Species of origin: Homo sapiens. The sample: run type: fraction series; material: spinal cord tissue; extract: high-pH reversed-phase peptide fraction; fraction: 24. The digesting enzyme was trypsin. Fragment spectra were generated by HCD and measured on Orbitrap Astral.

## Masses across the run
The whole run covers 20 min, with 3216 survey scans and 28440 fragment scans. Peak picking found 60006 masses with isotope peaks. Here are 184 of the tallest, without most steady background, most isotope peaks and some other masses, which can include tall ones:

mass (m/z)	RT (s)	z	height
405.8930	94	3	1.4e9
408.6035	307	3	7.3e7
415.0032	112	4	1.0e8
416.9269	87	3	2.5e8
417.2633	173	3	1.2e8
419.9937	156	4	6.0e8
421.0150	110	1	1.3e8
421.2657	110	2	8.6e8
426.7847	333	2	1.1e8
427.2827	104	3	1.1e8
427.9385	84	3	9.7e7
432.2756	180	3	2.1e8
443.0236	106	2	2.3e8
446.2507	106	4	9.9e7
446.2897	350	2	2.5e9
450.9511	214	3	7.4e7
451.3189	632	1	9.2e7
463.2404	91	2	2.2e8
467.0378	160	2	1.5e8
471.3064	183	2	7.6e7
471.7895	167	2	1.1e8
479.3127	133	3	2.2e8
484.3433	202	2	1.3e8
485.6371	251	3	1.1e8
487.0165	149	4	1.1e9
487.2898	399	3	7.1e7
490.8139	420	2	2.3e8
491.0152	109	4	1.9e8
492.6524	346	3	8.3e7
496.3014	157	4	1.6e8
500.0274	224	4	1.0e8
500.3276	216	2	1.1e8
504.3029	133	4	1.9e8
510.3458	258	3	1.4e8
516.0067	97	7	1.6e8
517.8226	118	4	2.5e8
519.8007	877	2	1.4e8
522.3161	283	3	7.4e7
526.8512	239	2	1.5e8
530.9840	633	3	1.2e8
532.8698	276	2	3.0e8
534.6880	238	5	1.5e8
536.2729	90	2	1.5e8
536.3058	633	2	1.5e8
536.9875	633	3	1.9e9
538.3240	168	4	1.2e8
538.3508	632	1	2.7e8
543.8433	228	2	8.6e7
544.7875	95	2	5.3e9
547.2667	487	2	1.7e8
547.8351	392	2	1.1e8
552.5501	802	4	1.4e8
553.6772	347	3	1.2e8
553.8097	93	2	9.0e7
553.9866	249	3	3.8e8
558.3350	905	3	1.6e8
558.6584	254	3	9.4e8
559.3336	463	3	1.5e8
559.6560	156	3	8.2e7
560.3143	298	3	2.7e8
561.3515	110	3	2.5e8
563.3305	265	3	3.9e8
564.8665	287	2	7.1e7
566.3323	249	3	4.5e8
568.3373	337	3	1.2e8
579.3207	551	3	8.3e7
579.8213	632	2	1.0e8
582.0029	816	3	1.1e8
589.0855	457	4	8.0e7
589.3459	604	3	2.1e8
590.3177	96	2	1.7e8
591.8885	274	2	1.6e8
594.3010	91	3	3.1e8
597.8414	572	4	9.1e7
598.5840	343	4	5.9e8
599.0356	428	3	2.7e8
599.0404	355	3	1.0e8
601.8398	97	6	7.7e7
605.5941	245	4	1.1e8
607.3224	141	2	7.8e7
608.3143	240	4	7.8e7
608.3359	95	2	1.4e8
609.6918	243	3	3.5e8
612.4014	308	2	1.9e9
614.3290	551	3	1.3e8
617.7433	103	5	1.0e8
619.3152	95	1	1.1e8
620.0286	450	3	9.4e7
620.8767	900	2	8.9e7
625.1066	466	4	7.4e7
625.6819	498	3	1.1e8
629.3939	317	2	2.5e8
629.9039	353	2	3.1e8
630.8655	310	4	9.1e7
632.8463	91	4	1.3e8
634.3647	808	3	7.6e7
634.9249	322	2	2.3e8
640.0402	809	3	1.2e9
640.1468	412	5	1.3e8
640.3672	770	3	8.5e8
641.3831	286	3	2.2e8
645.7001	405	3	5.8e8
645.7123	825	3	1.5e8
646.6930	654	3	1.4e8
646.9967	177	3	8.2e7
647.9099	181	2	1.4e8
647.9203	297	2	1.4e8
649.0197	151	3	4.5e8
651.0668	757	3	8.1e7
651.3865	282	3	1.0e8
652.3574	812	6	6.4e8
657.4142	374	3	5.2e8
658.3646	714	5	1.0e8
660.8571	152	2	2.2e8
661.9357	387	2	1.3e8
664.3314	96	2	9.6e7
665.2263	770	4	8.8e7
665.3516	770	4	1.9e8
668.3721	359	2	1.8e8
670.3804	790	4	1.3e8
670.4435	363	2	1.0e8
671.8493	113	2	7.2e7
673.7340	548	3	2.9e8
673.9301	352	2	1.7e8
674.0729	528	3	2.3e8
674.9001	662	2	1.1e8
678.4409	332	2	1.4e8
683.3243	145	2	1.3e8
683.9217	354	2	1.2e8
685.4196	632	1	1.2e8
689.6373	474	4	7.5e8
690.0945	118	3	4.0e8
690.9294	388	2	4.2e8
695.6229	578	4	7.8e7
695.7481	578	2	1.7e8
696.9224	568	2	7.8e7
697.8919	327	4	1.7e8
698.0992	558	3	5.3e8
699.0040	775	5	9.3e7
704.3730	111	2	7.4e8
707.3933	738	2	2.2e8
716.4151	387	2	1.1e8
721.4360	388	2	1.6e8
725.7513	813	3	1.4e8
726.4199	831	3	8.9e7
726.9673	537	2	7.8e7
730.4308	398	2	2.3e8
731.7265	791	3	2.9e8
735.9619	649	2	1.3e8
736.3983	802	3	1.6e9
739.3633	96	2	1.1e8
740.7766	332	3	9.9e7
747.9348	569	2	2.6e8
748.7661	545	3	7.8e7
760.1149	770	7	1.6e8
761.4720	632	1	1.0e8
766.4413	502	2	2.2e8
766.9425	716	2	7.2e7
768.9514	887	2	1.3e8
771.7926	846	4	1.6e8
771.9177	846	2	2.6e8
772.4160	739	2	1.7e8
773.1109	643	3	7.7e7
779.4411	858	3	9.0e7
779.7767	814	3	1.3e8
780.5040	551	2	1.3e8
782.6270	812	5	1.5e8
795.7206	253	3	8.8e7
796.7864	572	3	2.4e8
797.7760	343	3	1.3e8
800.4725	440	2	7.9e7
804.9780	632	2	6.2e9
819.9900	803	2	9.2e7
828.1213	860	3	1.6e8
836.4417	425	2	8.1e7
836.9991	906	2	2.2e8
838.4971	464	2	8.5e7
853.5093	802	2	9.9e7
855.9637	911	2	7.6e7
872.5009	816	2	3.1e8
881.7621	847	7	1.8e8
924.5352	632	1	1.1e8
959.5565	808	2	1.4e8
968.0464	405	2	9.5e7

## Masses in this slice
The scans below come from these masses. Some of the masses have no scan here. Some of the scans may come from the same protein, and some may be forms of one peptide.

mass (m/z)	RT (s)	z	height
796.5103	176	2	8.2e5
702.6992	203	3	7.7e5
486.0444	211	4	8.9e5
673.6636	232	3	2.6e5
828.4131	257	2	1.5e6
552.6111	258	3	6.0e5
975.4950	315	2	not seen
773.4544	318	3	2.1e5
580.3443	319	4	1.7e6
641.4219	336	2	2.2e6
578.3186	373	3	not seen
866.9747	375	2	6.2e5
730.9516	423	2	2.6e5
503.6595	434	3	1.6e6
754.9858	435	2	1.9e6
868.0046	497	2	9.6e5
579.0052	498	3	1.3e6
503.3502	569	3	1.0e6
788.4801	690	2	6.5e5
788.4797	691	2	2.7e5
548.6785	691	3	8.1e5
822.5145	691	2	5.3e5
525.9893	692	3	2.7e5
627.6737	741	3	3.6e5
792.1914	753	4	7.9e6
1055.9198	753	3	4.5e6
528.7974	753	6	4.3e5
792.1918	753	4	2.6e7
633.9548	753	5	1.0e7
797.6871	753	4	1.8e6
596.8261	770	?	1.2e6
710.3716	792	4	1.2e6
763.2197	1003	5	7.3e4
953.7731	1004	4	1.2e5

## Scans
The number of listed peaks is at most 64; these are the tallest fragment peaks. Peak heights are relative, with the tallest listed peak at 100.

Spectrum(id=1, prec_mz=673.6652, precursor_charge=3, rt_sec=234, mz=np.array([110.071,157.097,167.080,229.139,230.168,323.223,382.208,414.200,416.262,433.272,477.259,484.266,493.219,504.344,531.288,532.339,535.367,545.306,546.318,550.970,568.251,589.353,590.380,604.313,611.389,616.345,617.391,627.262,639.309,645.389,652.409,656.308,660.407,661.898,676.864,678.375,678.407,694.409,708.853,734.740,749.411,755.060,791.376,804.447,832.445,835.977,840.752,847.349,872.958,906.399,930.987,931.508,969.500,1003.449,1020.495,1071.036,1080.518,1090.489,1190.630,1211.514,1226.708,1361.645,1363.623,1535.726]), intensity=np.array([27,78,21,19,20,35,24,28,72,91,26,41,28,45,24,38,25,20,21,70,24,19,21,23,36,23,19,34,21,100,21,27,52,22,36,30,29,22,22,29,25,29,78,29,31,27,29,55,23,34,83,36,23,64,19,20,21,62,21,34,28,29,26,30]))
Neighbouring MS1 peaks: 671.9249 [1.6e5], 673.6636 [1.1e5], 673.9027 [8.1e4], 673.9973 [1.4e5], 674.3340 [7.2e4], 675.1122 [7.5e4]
Call: (tmtpro)-QVQN(deam)GPSPDEMDIQR
ID confidence: strong
Annotation: 416.262 y3 | 531.288 y4 | 791.376 y6 | 906.399 y7 | 1003.449 y8 | 1090.489 y9 | 433.272 b1 | 532.339 b2 | 660.407 b3 | 832.445 b5 | 493.219 y8-H2O(2+) | 504.344 a2 | 804.447 a5

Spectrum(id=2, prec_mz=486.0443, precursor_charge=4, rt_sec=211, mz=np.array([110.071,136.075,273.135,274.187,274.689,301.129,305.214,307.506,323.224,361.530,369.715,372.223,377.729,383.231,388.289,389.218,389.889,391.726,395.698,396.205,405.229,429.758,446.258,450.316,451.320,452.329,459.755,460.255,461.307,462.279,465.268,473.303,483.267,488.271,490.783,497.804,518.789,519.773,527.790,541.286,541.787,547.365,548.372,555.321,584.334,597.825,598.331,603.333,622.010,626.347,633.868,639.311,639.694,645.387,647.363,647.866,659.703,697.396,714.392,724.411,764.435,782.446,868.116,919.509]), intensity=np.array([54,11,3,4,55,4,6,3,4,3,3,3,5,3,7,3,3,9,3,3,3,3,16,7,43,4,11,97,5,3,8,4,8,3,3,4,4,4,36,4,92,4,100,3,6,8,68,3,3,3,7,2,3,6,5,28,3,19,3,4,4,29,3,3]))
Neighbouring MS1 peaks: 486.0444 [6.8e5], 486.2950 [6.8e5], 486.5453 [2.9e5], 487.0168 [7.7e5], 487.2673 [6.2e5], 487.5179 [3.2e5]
Call: (tmtpro)-PAATHHYLVVPK(tmtpro)
ID confidence: very strong
Annotation: 451.320 y1 | 548.372 y2 | 274.689 y2(2+) | 473.303 b2 | 645.387 b4 | 782.446 b5 | 391.726 b5(2+) | 919.509 b6 | 460.255 b6(2+) | 541.787 b7(2+) | 361.530 b7(3+) | 598.331 b8(2+) | 647.866 b9(2+) | 697.396 b10(2+) | 465.268 b10(3+) | 764.435 b5-H2O | 273.135 int HY-CO | 301.129 int HY | 110.071 immonium H | 136.075 immonium Y | 305.214 tag ion

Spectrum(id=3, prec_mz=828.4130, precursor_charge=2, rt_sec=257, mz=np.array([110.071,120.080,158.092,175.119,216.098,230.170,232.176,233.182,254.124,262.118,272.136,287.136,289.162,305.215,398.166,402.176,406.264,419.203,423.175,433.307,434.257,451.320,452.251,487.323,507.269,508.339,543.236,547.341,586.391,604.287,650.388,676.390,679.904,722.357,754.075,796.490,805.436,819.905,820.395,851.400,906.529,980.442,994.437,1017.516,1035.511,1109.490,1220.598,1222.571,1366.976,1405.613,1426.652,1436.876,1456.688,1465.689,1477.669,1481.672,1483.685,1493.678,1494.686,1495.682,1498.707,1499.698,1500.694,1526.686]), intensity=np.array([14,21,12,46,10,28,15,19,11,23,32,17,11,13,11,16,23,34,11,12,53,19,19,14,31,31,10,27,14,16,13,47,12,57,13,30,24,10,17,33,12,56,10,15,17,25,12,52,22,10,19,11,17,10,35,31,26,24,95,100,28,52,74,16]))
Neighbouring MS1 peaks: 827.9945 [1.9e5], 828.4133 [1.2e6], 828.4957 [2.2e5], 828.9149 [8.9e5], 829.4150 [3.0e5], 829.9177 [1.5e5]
Call: (tmtpro)-ELEEETNAFNR
ID confidence: very strong
Annotation: 175.119 y1 | 289.162 y2 | 507.269 y4 | 722.357 y6 | 851.400 y7 | 980.442 y8 | 1109.490 y9 | 1222.571 y10 | 434.257 b1 | 547.341 b2 | 676.390 b3 | 1035.511 b6 | 1220.598 b8 | 158.092 y1-NH3 | 272.136 y2-NH3 | 419.203 y3-NH3 | 604.287 y5-NH3 | 1017.516 b6-H2O | 406.264 a1 | 819.905 p-NH3(2+) | 287.136 int TNA | 120.080 immonium F | 305.215 tag ion

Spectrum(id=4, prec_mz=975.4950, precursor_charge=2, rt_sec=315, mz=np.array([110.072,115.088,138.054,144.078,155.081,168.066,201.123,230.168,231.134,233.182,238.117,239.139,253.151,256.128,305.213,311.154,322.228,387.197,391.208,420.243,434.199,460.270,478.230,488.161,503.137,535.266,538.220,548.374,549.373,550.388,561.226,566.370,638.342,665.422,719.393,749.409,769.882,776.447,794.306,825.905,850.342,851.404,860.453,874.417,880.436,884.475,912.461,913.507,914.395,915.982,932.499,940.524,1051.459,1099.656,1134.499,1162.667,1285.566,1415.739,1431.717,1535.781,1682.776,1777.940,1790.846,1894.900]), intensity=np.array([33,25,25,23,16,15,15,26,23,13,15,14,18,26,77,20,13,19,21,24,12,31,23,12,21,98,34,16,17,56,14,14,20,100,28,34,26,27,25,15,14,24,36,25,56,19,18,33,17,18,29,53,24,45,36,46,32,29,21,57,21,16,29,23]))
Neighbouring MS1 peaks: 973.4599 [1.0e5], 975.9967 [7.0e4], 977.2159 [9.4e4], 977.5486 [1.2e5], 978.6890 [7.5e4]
Call: (tmtpro)-DDTIYEDEDVK(tmtpro)
ID confidence: very strong
Annotation: 550.388 y2 | 665.422 y3 | 1415.739 y9 | 420.243 b1 | 535.266 b2 | 749.409 b4 | 912.461 b5 | 1285.566 b8 | 776.447 y4-H2O | 884.475 a5 | 305.213 tag ion

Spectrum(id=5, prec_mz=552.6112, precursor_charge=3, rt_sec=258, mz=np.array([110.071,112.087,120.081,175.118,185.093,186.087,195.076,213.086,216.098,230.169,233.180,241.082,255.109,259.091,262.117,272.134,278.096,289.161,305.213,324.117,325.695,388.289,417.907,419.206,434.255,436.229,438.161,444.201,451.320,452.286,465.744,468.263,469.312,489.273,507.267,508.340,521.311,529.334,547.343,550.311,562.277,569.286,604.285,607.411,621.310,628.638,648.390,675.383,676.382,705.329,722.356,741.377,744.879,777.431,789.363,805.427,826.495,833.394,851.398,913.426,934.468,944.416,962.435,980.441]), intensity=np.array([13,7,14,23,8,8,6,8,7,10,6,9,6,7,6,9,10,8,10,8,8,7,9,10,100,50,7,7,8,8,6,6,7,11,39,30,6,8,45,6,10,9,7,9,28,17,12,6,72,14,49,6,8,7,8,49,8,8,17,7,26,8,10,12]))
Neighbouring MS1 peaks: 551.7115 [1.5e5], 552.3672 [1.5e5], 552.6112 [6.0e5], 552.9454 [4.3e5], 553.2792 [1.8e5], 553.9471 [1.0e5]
The same neutral mass as scan 3, at another charge and at about the same time. The peaks in common include that scan's b2, b3, y1, y2, y4, y6, y7 and y8.
Call: (tmtpro)-ELEEETNAFNR
ID confidence: very strong
Annotation: 175.118 y1 | 289.161 y2 | 436.229 y3 | 507.267 y4 | 621.310 y5 | 722.356 y6 | 851.398 y7 | 980.441 y8 | 434.255 b1 | 547.343 b2 | 676.382 b3 | 805.427 b4 | 934.468 b5 | 272.134 y2-NH3 | 419.206 y3-NH3 | 604.285 y5-NH3 | 705.329 y6-NH3 | 833.394 y7-H2O | 962.435 y8-H2O | 529.334 b2-H2O | 648.390 a3 | 777.431 a4 | 186.087 int NA | 216.098 int TN | 241.082 int EE-H2O | 259.091 int EE | 262.117 int FN | 112.087 immonium R-NH3 | 120.081 immonium F | 305.213 tag ion

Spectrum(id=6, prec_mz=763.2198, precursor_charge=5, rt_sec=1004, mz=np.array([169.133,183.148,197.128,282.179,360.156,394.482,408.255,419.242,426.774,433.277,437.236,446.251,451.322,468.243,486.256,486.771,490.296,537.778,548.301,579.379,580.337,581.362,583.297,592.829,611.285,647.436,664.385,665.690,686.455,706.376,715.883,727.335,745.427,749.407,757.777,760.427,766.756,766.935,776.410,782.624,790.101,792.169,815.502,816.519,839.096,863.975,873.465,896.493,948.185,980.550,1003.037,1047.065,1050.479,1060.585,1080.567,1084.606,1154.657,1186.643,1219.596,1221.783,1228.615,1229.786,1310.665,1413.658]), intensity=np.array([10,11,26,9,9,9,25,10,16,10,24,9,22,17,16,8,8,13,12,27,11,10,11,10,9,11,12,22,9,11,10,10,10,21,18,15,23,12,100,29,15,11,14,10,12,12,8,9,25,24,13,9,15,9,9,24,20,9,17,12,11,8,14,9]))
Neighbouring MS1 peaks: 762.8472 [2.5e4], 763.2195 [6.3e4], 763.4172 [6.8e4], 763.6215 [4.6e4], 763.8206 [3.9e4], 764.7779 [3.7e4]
Call: (tmtpro)-QDLDPVMDLLALYQGHLANFPDIIHVQK(tmtpro)
ID confidence: strong
Annotation: 451.322 y1 | 579.379 y2 | 815.502 y4 | 408.255 y4(2+) | 790.101 y18(3+) | 980.550 y23(3+) | 433.277 b1 | 548.301 b2 | 776.410 b4 | 873.465 b5 | 360.156 int MDL

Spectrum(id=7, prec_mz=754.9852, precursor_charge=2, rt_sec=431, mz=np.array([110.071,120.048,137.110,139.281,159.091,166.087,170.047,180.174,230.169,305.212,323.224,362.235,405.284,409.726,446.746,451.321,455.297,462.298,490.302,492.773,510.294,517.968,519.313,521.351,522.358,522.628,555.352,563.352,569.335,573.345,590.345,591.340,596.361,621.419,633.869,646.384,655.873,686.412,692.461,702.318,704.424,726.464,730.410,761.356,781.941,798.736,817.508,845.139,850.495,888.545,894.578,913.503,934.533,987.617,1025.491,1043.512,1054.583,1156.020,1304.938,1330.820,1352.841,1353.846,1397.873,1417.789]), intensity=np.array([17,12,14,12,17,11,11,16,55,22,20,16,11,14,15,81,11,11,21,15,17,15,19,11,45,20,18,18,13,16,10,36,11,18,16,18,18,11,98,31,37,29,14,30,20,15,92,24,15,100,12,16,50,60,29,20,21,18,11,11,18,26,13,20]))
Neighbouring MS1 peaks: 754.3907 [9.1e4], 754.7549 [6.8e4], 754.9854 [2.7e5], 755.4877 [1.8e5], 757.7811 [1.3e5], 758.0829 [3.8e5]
Call: (tmtpro)-GQTLLAVAK(tmtpro)
ID confidence: very strong
Annotation: 451.321 y1 | 522.358 y2 | 621.419 y3 | 692.461 y4 | 362.235 b1 | 591.340 b3 | 704.424 b4 | 817.508 b5 | 888.545 b6 | 987.617 b7 | 686.412 b4-H2O | 462.298 a2 | 305.212 tag ion

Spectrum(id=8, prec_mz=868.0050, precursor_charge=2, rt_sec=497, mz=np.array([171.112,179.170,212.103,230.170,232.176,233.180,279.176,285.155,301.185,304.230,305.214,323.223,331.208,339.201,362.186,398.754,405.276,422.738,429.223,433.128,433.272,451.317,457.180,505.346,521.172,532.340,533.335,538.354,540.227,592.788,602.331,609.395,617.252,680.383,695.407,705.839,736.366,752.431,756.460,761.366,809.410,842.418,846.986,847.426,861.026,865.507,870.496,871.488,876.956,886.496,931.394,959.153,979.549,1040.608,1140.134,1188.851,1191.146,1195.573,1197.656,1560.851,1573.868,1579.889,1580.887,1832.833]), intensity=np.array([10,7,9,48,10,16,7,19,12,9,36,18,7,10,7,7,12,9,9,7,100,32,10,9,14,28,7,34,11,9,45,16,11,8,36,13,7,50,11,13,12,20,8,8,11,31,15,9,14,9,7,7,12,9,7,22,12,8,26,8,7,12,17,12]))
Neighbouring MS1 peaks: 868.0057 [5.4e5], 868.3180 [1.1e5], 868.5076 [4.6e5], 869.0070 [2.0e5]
Call: (tmtpro)-QVYGLNFASK(tmtpro)
ID confidence: very strong
Annotation: 451.317 y1 | 538.354 y2 | 609.395 y3 | 756.460 y4 | 870.496 y5 | 1040.608 y7 | 602.331 y8(2+) | 433.272 b1 | 532.340 b2 | 695.407 b3 | 752.431 b4 | 865.507 b5 | 979.549 b6 | 1197.656 b8 | 405.276 a1 | 171.112 int GL | 285.155 int GLN | 305.214 tag ion

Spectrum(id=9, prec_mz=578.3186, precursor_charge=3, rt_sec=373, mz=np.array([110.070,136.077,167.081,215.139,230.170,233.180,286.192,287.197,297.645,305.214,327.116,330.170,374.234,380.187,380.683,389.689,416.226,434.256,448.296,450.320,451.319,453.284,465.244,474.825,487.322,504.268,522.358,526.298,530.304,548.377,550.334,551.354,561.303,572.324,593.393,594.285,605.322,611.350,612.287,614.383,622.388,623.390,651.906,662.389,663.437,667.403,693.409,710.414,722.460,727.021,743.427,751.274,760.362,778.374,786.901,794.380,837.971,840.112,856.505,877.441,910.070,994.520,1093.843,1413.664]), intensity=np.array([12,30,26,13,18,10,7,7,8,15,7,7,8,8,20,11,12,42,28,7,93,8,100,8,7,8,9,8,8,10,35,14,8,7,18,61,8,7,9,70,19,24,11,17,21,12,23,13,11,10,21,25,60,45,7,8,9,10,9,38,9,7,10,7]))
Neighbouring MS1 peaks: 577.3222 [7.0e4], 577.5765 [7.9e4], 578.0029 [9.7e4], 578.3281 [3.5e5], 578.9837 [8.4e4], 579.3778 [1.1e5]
Call: (tmtpro)-EC(cam)PSVLEYK(tmtpro)
ID confidence: very strong
Annotation: 451.319 y1 | 614.383 y2 | 743.427 y3 | 856.505 y4 | 434.256 b1 | 594.285 b2 | 778.374 b4 | 877.441 b5 | 760.362 b4-H2O | 136.077 immonium Y | 305.214 tag ion

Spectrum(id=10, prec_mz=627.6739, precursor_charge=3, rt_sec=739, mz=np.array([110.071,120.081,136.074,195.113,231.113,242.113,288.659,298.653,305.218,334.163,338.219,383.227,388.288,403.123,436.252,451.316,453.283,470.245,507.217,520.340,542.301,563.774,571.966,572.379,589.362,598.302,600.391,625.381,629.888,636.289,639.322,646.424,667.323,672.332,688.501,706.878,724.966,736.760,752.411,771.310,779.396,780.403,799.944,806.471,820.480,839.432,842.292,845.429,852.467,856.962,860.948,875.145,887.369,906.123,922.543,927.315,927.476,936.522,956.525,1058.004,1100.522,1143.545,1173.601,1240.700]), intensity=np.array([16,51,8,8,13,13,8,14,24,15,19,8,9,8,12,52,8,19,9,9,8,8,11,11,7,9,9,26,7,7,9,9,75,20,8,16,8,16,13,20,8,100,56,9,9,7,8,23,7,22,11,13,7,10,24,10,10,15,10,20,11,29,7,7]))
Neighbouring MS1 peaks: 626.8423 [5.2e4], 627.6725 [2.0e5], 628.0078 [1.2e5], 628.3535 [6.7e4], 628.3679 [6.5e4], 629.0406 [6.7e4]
Call: (tmtpro)-MC(cam)ALFTDLSSK(tmtpro)
ID confidence: very strong
Annotation: 451.316 y1 | 625.381 y3 | 436.252 b1 | 667.323 b3 | 780.403 b4 | 927.476 b5 | 1143.545 b7 | 520.340 y2-H2O | 936.522 y6-H2O | 542.301 y7-H2O(2+) | 639.322 a3 | 752.411 a4 | 120.081 immonium F

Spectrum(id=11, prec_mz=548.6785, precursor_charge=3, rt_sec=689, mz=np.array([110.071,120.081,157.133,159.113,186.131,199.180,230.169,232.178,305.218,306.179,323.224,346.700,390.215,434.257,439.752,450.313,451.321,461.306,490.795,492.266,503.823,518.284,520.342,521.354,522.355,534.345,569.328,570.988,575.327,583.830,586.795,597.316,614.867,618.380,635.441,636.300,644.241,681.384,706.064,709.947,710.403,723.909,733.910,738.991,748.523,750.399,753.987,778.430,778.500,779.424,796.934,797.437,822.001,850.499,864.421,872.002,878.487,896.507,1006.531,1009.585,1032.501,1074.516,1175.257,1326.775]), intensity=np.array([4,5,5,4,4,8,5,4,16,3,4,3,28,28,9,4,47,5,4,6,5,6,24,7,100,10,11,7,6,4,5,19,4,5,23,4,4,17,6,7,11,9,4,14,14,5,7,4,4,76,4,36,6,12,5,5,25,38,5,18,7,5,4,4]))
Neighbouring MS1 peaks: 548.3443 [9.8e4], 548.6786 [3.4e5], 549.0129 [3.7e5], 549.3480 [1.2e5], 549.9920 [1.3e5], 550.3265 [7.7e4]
Call: (tmtpro)-EYLSVIIAK(tmtpro)
ID confidence: very strong
Annotation: 451.321 y1 | 522.355 y2 | 635.441 y3 | 748.523 y4 | 434.257 b1 | 597.316 b2 | 710.403 b3 | 797.437 b4 | 896.507 b5 | 1009.585 b6 | 779.424 b4-H2O | 878.487 b5-H2O | 569.328 a2

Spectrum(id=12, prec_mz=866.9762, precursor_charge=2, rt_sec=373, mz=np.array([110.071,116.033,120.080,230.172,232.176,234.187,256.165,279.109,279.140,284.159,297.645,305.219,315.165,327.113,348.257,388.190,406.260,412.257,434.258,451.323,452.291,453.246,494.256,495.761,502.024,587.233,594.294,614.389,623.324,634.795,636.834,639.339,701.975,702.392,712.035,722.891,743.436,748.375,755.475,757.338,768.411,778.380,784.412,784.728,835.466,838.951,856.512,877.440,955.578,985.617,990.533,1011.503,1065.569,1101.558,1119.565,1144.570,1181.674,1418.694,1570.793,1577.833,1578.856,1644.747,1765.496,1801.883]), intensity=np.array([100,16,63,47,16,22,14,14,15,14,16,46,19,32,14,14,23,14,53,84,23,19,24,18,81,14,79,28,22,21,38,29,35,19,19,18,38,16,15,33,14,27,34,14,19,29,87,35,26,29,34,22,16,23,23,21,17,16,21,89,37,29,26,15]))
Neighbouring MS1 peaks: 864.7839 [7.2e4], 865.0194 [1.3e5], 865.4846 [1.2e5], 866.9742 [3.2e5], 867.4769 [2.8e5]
The same neutral mass as scan 9, in a different charge state and at about the same time. The peaks in common include scan 9's b1, b2, b4, b5, y1, y2, y3 and y4.
Call: (tmtpro)-EC(cam)PSVLEYK(tmtpro)
ID confidence: very strong
Annotation: 451.323 y1 | 614.389 y2 | 743.436 y3 | 856.512 y4 | 955.578 y5 | 434.258 b1 | 594.294 b2 | 778.380 b4 | 877.440 b5 | 990.533 b6 | 1119.565 b7 | 1101.558 b7-H2O | 406.260 a1 | 305.219 tag ion

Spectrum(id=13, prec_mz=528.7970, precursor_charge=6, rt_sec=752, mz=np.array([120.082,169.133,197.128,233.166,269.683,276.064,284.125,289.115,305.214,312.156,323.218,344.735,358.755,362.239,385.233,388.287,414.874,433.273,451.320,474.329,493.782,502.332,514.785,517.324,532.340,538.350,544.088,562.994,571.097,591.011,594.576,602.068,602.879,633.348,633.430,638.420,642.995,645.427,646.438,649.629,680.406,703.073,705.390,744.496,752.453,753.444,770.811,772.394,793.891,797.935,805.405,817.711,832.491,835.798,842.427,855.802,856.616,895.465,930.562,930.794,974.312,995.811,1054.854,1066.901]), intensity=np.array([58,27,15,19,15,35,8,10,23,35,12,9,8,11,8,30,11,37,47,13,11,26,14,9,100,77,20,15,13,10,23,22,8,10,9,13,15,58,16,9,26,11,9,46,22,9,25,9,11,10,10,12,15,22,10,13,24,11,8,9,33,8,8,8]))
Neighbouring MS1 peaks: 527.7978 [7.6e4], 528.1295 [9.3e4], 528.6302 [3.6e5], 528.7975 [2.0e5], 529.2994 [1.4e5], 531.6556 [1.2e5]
Call: (tmtpro)-GAVLVC(cam)DMSSNFLSK(tmtpro)PVDVSK(tmtpro) at M+2
ID confidence: strong
Annotation: 451.320 y1 | 538.350 y2 | 269.683 y2(2+) | 752.453 y4 | 362.239 b1 | 433.273 b2 | 532.340 b3 | 645.427 b4 | 744.496 b5 | 930.562 y6-H2O | 289.115 int SSN | 312.156 int PVD | 633.430 int LSK(tmtpro) | 120.082 immonium F | 305.214 tag ion

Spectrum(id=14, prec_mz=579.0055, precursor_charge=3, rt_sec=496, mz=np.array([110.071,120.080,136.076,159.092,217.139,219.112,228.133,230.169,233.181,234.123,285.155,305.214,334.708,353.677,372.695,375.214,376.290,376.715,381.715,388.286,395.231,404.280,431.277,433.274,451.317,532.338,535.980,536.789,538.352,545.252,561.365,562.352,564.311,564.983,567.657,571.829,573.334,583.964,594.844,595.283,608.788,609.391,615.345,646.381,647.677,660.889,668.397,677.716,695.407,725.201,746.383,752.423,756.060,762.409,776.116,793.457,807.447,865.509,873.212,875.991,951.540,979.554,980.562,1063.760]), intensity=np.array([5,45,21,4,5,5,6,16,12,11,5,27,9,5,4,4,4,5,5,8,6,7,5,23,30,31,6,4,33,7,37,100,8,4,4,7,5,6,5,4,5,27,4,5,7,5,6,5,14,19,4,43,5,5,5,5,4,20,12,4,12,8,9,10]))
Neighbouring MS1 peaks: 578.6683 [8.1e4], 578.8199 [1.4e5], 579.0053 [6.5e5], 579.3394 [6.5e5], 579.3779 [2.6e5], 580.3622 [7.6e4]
The same neutral mass as scan 8, in a different charge state and at about the same time. Recurring here: that scan's b2, b3, b4, b5, b6, y1, y2 and y3.
Call: (tmtpro)-QVYGLNFASK(tmtpro)
ID confidence: very strong
Annotation: 451.317 y1 | 538.352 y2 | 609.391 y3 | 433.274 b1 | 532.338 b2 | 695.407 b3 | 752.423 b4 | 865.509 b5 | 979.554 b6 | 573.334 p-NH3(3+) | 285.155 int GLN | 120.080 immonium F | 136.076 immonium Y | 305.214 tag ion | 980.562 b6 M+1

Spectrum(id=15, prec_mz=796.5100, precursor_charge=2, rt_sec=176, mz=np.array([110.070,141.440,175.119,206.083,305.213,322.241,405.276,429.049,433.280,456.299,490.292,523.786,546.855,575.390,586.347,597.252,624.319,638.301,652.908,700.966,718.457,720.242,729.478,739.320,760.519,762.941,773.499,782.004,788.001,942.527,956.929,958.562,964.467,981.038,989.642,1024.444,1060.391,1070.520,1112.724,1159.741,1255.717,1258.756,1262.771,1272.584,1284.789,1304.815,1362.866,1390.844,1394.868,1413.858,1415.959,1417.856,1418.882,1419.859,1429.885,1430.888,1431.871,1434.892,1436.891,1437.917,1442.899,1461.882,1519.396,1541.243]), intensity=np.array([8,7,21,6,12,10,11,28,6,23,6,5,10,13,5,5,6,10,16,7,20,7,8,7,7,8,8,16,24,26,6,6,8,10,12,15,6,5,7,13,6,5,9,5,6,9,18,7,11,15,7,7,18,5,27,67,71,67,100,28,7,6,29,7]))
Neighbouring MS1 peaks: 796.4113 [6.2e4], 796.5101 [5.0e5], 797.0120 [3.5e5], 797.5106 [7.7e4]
Call: (tmtpro)-QGITK(tmtpro)PAIR
ID confidence: moderate
Annotation: 175.119 y1 | 456.299 y4 | 989.642 y6 | 1159.741 y8 | 433.280 b1 | 490.292 b2 | 1304.815 b7 | 652.908 b7(2+) | 586.347 b3-NH3 | 405.276 a1 | 575.390 a3 | 788.001 p-NH3(2+) | 305.213 tag ion

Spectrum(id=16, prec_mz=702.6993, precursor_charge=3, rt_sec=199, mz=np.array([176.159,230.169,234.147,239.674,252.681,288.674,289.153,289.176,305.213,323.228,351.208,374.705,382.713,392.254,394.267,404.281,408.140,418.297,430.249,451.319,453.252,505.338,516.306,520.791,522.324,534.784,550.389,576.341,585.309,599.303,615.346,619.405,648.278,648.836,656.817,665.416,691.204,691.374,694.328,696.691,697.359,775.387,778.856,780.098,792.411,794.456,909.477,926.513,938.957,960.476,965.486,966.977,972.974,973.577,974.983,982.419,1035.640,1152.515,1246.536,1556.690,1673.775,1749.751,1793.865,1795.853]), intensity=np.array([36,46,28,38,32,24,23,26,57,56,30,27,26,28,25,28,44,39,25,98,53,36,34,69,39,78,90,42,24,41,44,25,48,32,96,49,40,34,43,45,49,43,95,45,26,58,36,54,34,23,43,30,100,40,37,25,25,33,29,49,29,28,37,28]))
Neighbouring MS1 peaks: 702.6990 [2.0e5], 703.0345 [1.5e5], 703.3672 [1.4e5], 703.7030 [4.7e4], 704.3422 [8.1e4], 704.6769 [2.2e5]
Relative to scan 4, this peptide measures about 156.10 Da heavier. Recurring here: scan 4's y2 and y3. Moved by the same mass: scan 4's b1 to 576.341 (b2 here), b2 to 691.374 (b3 here).
Call: (tmtpro)-RDDTIYEDEDVK(tmtpro)
ID confidence: very strong
Annotation: 451.319 y1 | 550.389 y2 | 665.416 y3 | 794.456 y4 | 909.477 y5 | 576.341 b2 | 288.674 b2(2+) | 691.374 b3 | 792.411 b4 | 453.252 b5(2+) | 534.784 b6(2+) | 599.303 b7(2+) | 656.817 b8(2+) | 1556.690 b10 | 778.856 b10(2+) | 648.836 y8-H2O(2+) | 775.387 b4-NH3 | 696.691 p-H2O(3+) | 408.140 int YED | 305.213 tag ion

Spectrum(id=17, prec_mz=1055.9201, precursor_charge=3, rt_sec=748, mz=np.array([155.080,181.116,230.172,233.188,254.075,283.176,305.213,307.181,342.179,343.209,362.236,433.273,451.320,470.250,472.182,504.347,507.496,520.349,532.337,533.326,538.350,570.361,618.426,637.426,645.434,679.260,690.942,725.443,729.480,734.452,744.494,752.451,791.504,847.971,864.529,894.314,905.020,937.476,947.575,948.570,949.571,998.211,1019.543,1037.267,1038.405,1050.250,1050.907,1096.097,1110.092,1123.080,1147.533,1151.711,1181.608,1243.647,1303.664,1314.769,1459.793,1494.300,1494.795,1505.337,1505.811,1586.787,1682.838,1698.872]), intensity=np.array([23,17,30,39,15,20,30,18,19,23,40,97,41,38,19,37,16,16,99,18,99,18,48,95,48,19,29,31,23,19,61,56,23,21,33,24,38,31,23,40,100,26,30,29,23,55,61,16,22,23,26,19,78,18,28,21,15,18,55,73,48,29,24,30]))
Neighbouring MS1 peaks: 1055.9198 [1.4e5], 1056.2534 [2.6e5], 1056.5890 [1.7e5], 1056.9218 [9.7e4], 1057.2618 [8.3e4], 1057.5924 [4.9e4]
Call: (tmtpro)-GAVLVC(cam)DMSSNFLSK(tmtpro)PVDVSK(tmtpro)
ID confidence: very strong
Annotation: 451.320 y1 | 538.350 y2 | 637.426 y3 | 752.451 y4 | 948.570 y6 | 690.942 y7(2+) | 734.452 y8(2+) | 864.529 y10(2+) | 362.236 b1 | 433.273 b2 | 532.337 b3 | 645.434 b4 | 744.494 b5 | 1019.543 b7 | 1698.872 b13 | 520.349 y2-H2O | 725.443 y8-H2O(2+) | 504.347 a3 | 1050.250 p-NH3(3+) | 305.213 tag ion

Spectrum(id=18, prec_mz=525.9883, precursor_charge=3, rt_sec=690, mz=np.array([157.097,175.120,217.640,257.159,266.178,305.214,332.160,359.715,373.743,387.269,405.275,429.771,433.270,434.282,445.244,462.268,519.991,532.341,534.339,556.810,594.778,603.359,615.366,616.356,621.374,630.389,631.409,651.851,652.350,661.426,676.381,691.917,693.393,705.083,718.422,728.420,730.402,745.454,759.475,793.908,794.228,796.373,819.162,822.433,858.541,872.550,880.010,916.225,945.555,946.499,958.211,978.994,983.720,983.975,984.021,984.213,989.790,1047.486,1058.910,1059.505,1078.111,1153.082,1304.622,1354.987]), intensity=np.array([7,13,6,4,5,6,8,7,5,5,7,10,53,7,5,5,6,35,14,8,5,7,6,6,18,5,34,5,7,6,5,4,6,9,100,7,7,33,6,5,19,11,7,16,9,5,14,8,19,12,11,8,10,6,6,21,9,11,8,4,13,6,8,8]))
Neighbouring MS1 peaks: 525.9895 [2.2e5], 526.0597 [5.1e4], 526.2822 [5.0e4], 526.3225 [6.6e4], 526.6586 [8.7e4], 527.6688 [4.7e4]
Call: (tmtpro)-QVVNIPSFIVR
ID confidence: very strong
Annotation: 175.120 y1 | 387.269 y3 | 534.339 y4 | 621.374 y5 | 718.422 y6 | 359.715 y6(2+) | 945.555 y8 | 433.270 b1 | 532.341 b2 | 631.409 b3 | 745.454 b4 | 858.541 b5 | 257.159 y2-NH3 | 603.359 y5-H2O | 728.420 b4-NH3 | 405.275 a1 | 519.991 p-H2O(3+) | 332.160 int PSF | 445.244 int IPSF | 305.214 tag ion

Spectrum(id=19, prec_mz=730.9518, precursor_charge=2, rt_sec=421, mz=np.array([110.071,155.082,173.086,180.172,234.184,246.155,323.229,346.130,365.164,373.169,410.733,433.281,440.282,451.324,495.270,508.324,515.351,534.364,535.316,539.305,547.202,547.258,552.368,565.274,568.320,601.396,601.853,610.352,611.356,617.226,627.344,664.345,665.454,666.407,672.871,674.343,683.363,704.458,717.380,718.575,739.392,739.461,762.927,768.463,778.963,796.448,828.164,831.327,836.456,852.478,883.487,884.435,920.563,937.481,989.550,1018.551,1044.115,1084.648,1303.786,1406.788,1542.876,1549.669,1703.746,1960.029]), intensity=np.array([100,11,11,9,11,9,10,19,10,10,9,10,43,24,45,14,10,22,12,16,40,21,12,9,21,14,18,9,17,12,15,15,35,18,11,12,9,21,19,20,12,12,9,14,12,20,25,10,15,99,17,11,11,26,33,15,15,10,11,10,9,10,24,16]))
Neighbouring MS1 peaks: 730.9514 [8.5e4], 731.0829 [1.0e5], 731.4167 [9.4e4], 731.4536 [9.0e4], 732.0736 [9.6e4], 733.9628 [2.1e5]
Call: (tmtpro)-YQSLLTK(tmtpro)
ID confidence: weak
Annotation: 451.324 y1 | 552.368 y2 | 665.454 y3 | 433.281 y5(2+) | 683.363 b3 | 796.448 b4 | 534.364 y2-H2O | 440.282 a1

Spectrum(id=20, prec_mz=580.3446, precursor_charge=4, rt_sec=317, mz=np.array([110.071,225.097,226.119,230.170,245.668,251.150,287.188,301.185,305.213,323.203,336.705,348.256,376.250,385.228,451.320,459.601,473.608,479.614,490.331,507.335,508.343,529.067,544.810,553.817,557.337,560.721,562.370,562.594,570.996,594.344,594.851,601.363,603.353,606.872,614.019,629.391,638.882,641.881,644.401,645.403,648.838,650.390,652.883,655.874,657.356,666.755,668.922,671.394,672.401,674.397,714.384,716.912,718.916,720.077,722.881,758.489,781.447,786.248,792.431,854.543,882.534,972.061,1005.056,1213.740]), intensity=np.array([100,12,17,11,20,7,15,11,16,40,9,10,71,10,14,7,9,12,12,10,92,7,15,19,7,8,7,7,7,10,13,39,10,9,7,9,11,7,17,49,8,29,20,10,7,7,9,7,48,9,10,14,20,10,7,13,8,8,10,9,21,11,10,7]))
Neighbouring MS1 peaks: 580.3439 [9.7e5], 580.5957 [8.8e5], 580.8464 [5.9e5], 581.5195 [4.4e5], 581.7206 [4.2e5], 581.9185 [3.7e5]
Call: (tmtpro)-APQAPLHSVVQQLHGK(tmtpro)
ID confidence: very strong
Annotation: 451.320 y1 | 508.343 y2 | 645.403 y3 | 323.203 y3(2+) | 758.489 y4 | 557.337 y7(2+) | 606.872 y8(2+) | 650.390 y9(2+) | 718.916 y10(2+) | 479.614 y10(3+) | 972.061 y15(2+) | 376.250 b1 | 601.363 b3 | 672.401 b4 | 882.534 b6 | 553.817 b8(2+) | 603.353 b9(2+) | 652.883 b10(2+) | 716.912 b11(2+) | 490.331 y2-H2O | 641.881 y9-NH3(2+) | 544.810 b8-H2O(2+) | 594.344 b9-H2O(2+) | 348.256 a1 | 644.401 a4 | 854.543 a6 | 225.097 int HS | 226.119 int PQ | 251.150 int LH | 110.071 immonium H | 305.213 tag ion

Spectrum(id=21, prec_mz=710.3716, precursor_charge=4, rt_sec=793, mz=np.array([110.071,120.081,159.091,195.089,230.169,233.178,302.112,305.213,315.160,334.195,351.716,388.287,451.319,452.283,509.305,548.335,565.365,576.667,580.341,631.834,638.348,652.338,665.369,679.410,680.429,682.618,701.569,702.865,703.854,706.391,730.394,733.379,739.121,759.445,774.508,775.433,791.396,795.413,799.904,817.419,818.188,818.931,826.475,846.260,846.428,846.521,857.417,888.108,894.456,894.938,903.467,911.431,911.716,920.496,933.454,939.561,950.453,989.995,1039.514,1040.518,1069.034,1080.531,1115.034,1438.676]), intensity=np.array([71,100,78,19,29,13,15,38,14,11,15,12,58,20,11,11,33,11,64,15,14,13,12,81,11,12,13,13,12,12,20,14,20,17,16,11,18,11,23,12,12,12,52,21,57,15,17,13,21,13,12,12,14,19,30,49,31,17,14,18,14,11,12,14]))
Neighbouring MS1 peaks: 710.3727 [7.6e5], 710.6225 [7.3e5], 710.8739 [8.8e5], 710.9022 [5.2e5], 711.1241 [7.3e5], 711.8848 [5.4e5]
Call: (tmtpro)-FGAVFLWDSGSSVGEITGHNK(tmtpro) with a sodium ion in place of a proton (+21.982 Da) (unlocalised)
ID confidence: strong
Annotation: 451.319 y1 | 565.365 y2 | 351.716 y3(2+) | 759.445 y4 | 857.417 y14(2+) | 950.453 y15(2+) | 1080.531 y17(2+) | 452.283 b1 | 509.305 b2 | 580.341 b3 | 679.410 b4 | 826.475 b5 | 939.561 b6 | 548.335 y2-NH3 | 195.089 int GH | 110.071 immonium H | 120.081 immonium F | 159.091 immonium W | 305.213 tag ion

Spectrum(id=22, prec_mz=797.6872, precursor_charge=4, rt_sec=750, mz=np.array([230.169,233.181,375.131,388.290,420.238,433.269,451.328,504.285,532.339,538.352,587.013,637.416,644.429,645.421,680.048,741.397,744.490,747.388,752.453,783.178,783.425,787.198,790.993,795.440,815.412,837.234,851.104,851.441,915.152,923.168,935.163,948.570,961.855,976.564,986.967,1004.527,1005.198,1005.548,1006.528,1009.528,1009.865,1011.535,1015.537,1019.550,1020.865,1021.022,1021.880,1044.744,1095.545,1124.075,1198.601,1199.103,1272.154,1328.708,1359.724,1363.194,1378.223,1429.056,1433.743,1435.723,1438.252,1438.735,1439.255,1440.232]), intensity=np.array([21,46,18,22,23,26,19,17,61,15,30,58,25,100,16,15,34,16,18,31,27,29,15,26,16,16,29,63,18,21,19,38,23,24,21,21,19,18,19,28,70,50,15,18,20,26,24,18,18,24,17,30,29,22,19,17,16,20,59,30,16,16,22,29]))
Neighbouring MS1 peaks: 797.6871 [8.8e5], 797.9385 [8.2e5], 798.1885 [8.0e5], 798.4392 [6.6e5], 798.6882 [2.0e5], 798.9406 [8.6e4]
Call: unidentified

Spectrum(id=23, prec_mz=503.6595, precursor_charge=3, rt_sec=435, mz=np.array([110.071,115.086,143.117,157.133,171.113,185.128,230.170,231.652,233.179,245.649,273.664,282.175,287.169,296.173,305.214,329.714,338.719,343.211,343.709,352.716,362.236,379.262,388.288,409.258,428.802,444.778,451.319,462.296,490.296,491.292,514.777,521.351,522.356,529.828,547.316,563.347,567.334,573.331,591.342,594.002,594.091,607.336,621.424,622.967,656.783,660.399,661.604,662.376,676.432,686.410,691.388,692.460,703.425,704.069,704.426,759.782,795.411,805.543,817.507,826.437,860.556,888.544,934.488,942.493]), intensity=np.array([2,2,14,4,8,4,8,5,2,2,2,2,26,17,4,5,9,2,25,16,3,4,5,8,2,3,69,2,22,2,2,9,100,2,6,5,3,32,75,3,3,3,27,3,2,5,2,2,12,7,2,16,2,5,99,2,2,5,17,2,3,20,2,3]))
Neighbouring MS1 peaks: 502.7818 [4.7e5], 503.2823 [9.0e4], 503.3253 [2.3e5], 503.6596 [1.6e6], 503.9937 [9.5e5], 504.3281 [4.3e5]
The same neutral mass as scan 7, at another charge and at about the same time. Shared peaks include scan 7's b3, b4, b5, b6, y1, y2, y3 and y4.
Call: (tmtpro)-GQTLLAVAK(tmtpro)
ID confidence: very strong
Annotation: 451.319 y1 | 522.356 y2 | 621.424 y3 | 692.460 y4 | 805.543 y5 | 362.236 b1 | 490.296 b2 | 591.342 b3 | 704.426 b4 | 817.507 b5 | 888.544 b6 | 573.331 b3-H2O | 686.410 b4-H2O | 462.296 a2 | 563.347 a3 | 676.432 a4 | 860.556 a6 | 143.117 int AV-CO | 157.133 int LA-CO | 171.113 int AV | 185.128 int LA | 305.214 tag ion

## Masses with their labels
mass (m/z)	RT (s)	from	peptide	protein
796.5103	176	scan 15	(tmtpro)-QGITK(tmtpro)PAIR (uncertain)	H4C1, if the peptide is right
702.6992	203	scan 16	(tmtpro)-RDDTIYEDEDVK(tmtpro)	UQCRB
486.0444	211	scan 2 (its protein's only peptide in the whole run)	(tmtpro)-PAATHHYLVVPK(tmtpro)	HINT3 (rests on one peptide)
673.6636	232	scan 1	(tmtpro)-QVQN(deam)GPSPDEMDIQR	EVL
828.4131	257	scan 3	(tmtpro)-ELEEETNAFNR	SEPTIN8
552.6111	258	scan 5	(tmtpro)-ELEEETNAFNR	SEPTIN8
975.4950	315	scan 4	(tmtpro)-DDTIYEDEDVK(tmtpro)	UQCRB
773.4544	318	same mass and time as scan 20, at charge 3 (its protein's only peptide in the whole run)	(tmtpro)-APQAPLHSVVQQLHGK(tmtpro)	RPS6KA1 (rests on one peptide)
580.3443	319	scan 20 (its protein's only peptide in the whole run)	(tmtpro)-APQAPLHSVVQQLHGK(tmtpro)	RPS6KA1 (rests on one peptide)
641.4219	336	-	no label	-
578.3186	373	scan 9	(tmtpro)-EC(cam)PSVLEYK(tmtpro)	PSAT1
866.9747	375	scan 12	(tmtpro)-EC(cam)PSVLEYK(tmtpro)	PSAT1
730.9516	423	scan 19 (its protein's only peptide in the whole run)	(tmtpro)-YQSLLTK(tmtpro) (uncertain)	ADRB2, if the peptide is right (rests on one peptide)
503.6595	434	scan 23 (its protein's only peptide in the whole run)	(tmtpro)-GQTLLAVAK(tmtpro)	LRG1 (rests on one peptide)
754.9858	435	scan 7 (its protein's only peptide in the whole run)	(tmtpro)-GQTLLAVAK(tmtpro)	LRG1 (rests on one peptide)
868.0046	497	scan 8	(tmtpro)-QVYGLNFASK(tmtpro)	EVL
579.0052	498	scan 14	(tmtpro)-QVYGLNFASK(tmtpro)	EVL
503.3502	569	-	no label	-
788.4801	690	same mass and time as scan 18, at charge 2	(tmtpro)-QVVNIPSFIVR	RPS9
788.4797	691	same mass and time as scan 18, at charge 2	(tmtpro)-QVVNIPSFIVR	RPS9
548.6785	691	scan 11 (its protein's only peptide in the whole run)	(tmtpro)-EYLSVIIAK(tmtpro)	CNTNAP4 (rests on one peptide)
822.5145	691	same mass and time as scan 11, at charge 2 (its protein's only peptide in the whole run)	(tmtpro)-EYLSVIIAK(tmtpro)	CNTNAP4 (rests on one peptide)
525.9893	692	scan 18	(tmtpro)-QVVNIPSFIVR	RPS9
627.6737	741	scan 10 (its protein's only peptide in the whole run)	(tmtpro)-MC(cam)ALFTDLSSK(tmtpro)	DOCK3 (rests on one peptide)
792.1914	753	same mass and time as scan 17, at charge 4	(tmtpro)-GAVLVC(cam)DMSSNFLSK(tmtpro)PVDVSK(tmtpro)	PSAT1
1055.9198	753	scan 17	(tmtpro)-GAVLVC(cam)DMSSNFLSK(tmtpro)PVDVSK(tmtpro)	PSAT1
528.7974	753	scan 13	(tmtpro)-GAVLVC(cam)DMSSNFLSK(tmtpro)PVDVSK(tmtpro) at M+2	PSAT1
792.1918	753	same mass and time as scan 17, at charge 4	(tmtpro)-GAVLVC(cam)DMSSNFLSK(tmtpro)PVDVSK(tmtpro)	PSAT1
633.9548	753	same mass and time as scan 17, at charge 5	(tmtpro)-GAVLVC(cam)DMSSNFLSK(tmtpro)PVDVSK(tmtpro)	PSAT1
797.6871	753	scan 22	no label	-
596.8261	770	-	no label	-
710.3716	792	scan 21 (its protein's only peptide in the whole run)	(tmtpro)-FGAVFLWDSGSSVGEITGHNK(tmtpro) and a sodium ion in place of a proton (+21.982 Da), position not fixed by the fragments	WDR1 (rests on one peptide)
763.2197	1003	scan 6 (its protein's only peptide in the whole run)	(tmtpro)-QDLDPVMDLLALYQGHLANFPDIIHVQK(tmtpro)	SNX18 (rests on one peptide)
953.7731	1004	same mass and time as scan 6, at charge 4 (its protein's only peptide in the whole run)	(tmtpro)-QDLDPVMDLLALYQGHLANFPDIIHVQK(tmtpro)	SNX18 (rests on one peptide)

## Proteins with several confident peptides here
- Scans 1, 8 and 14: 2 peptides of Ena/VASP-like protein (EVL, Q9UI08). These scans cover residues 86-95 and 124-138 of its 416 residues.
- Scans 4 and 16: 2 peptides of Cytochrome b-c1 complex subunit 7 (UQCRB, P14927). These scans cover residues 34-45 of its 111 residues.
- Scans 9, 12, 13 and 17: 2 peptides of Phosphoserine aminotransferase (PSAT1, Q9Y617). These scans cover residues 170-190 and 223-231 of its 370 residues.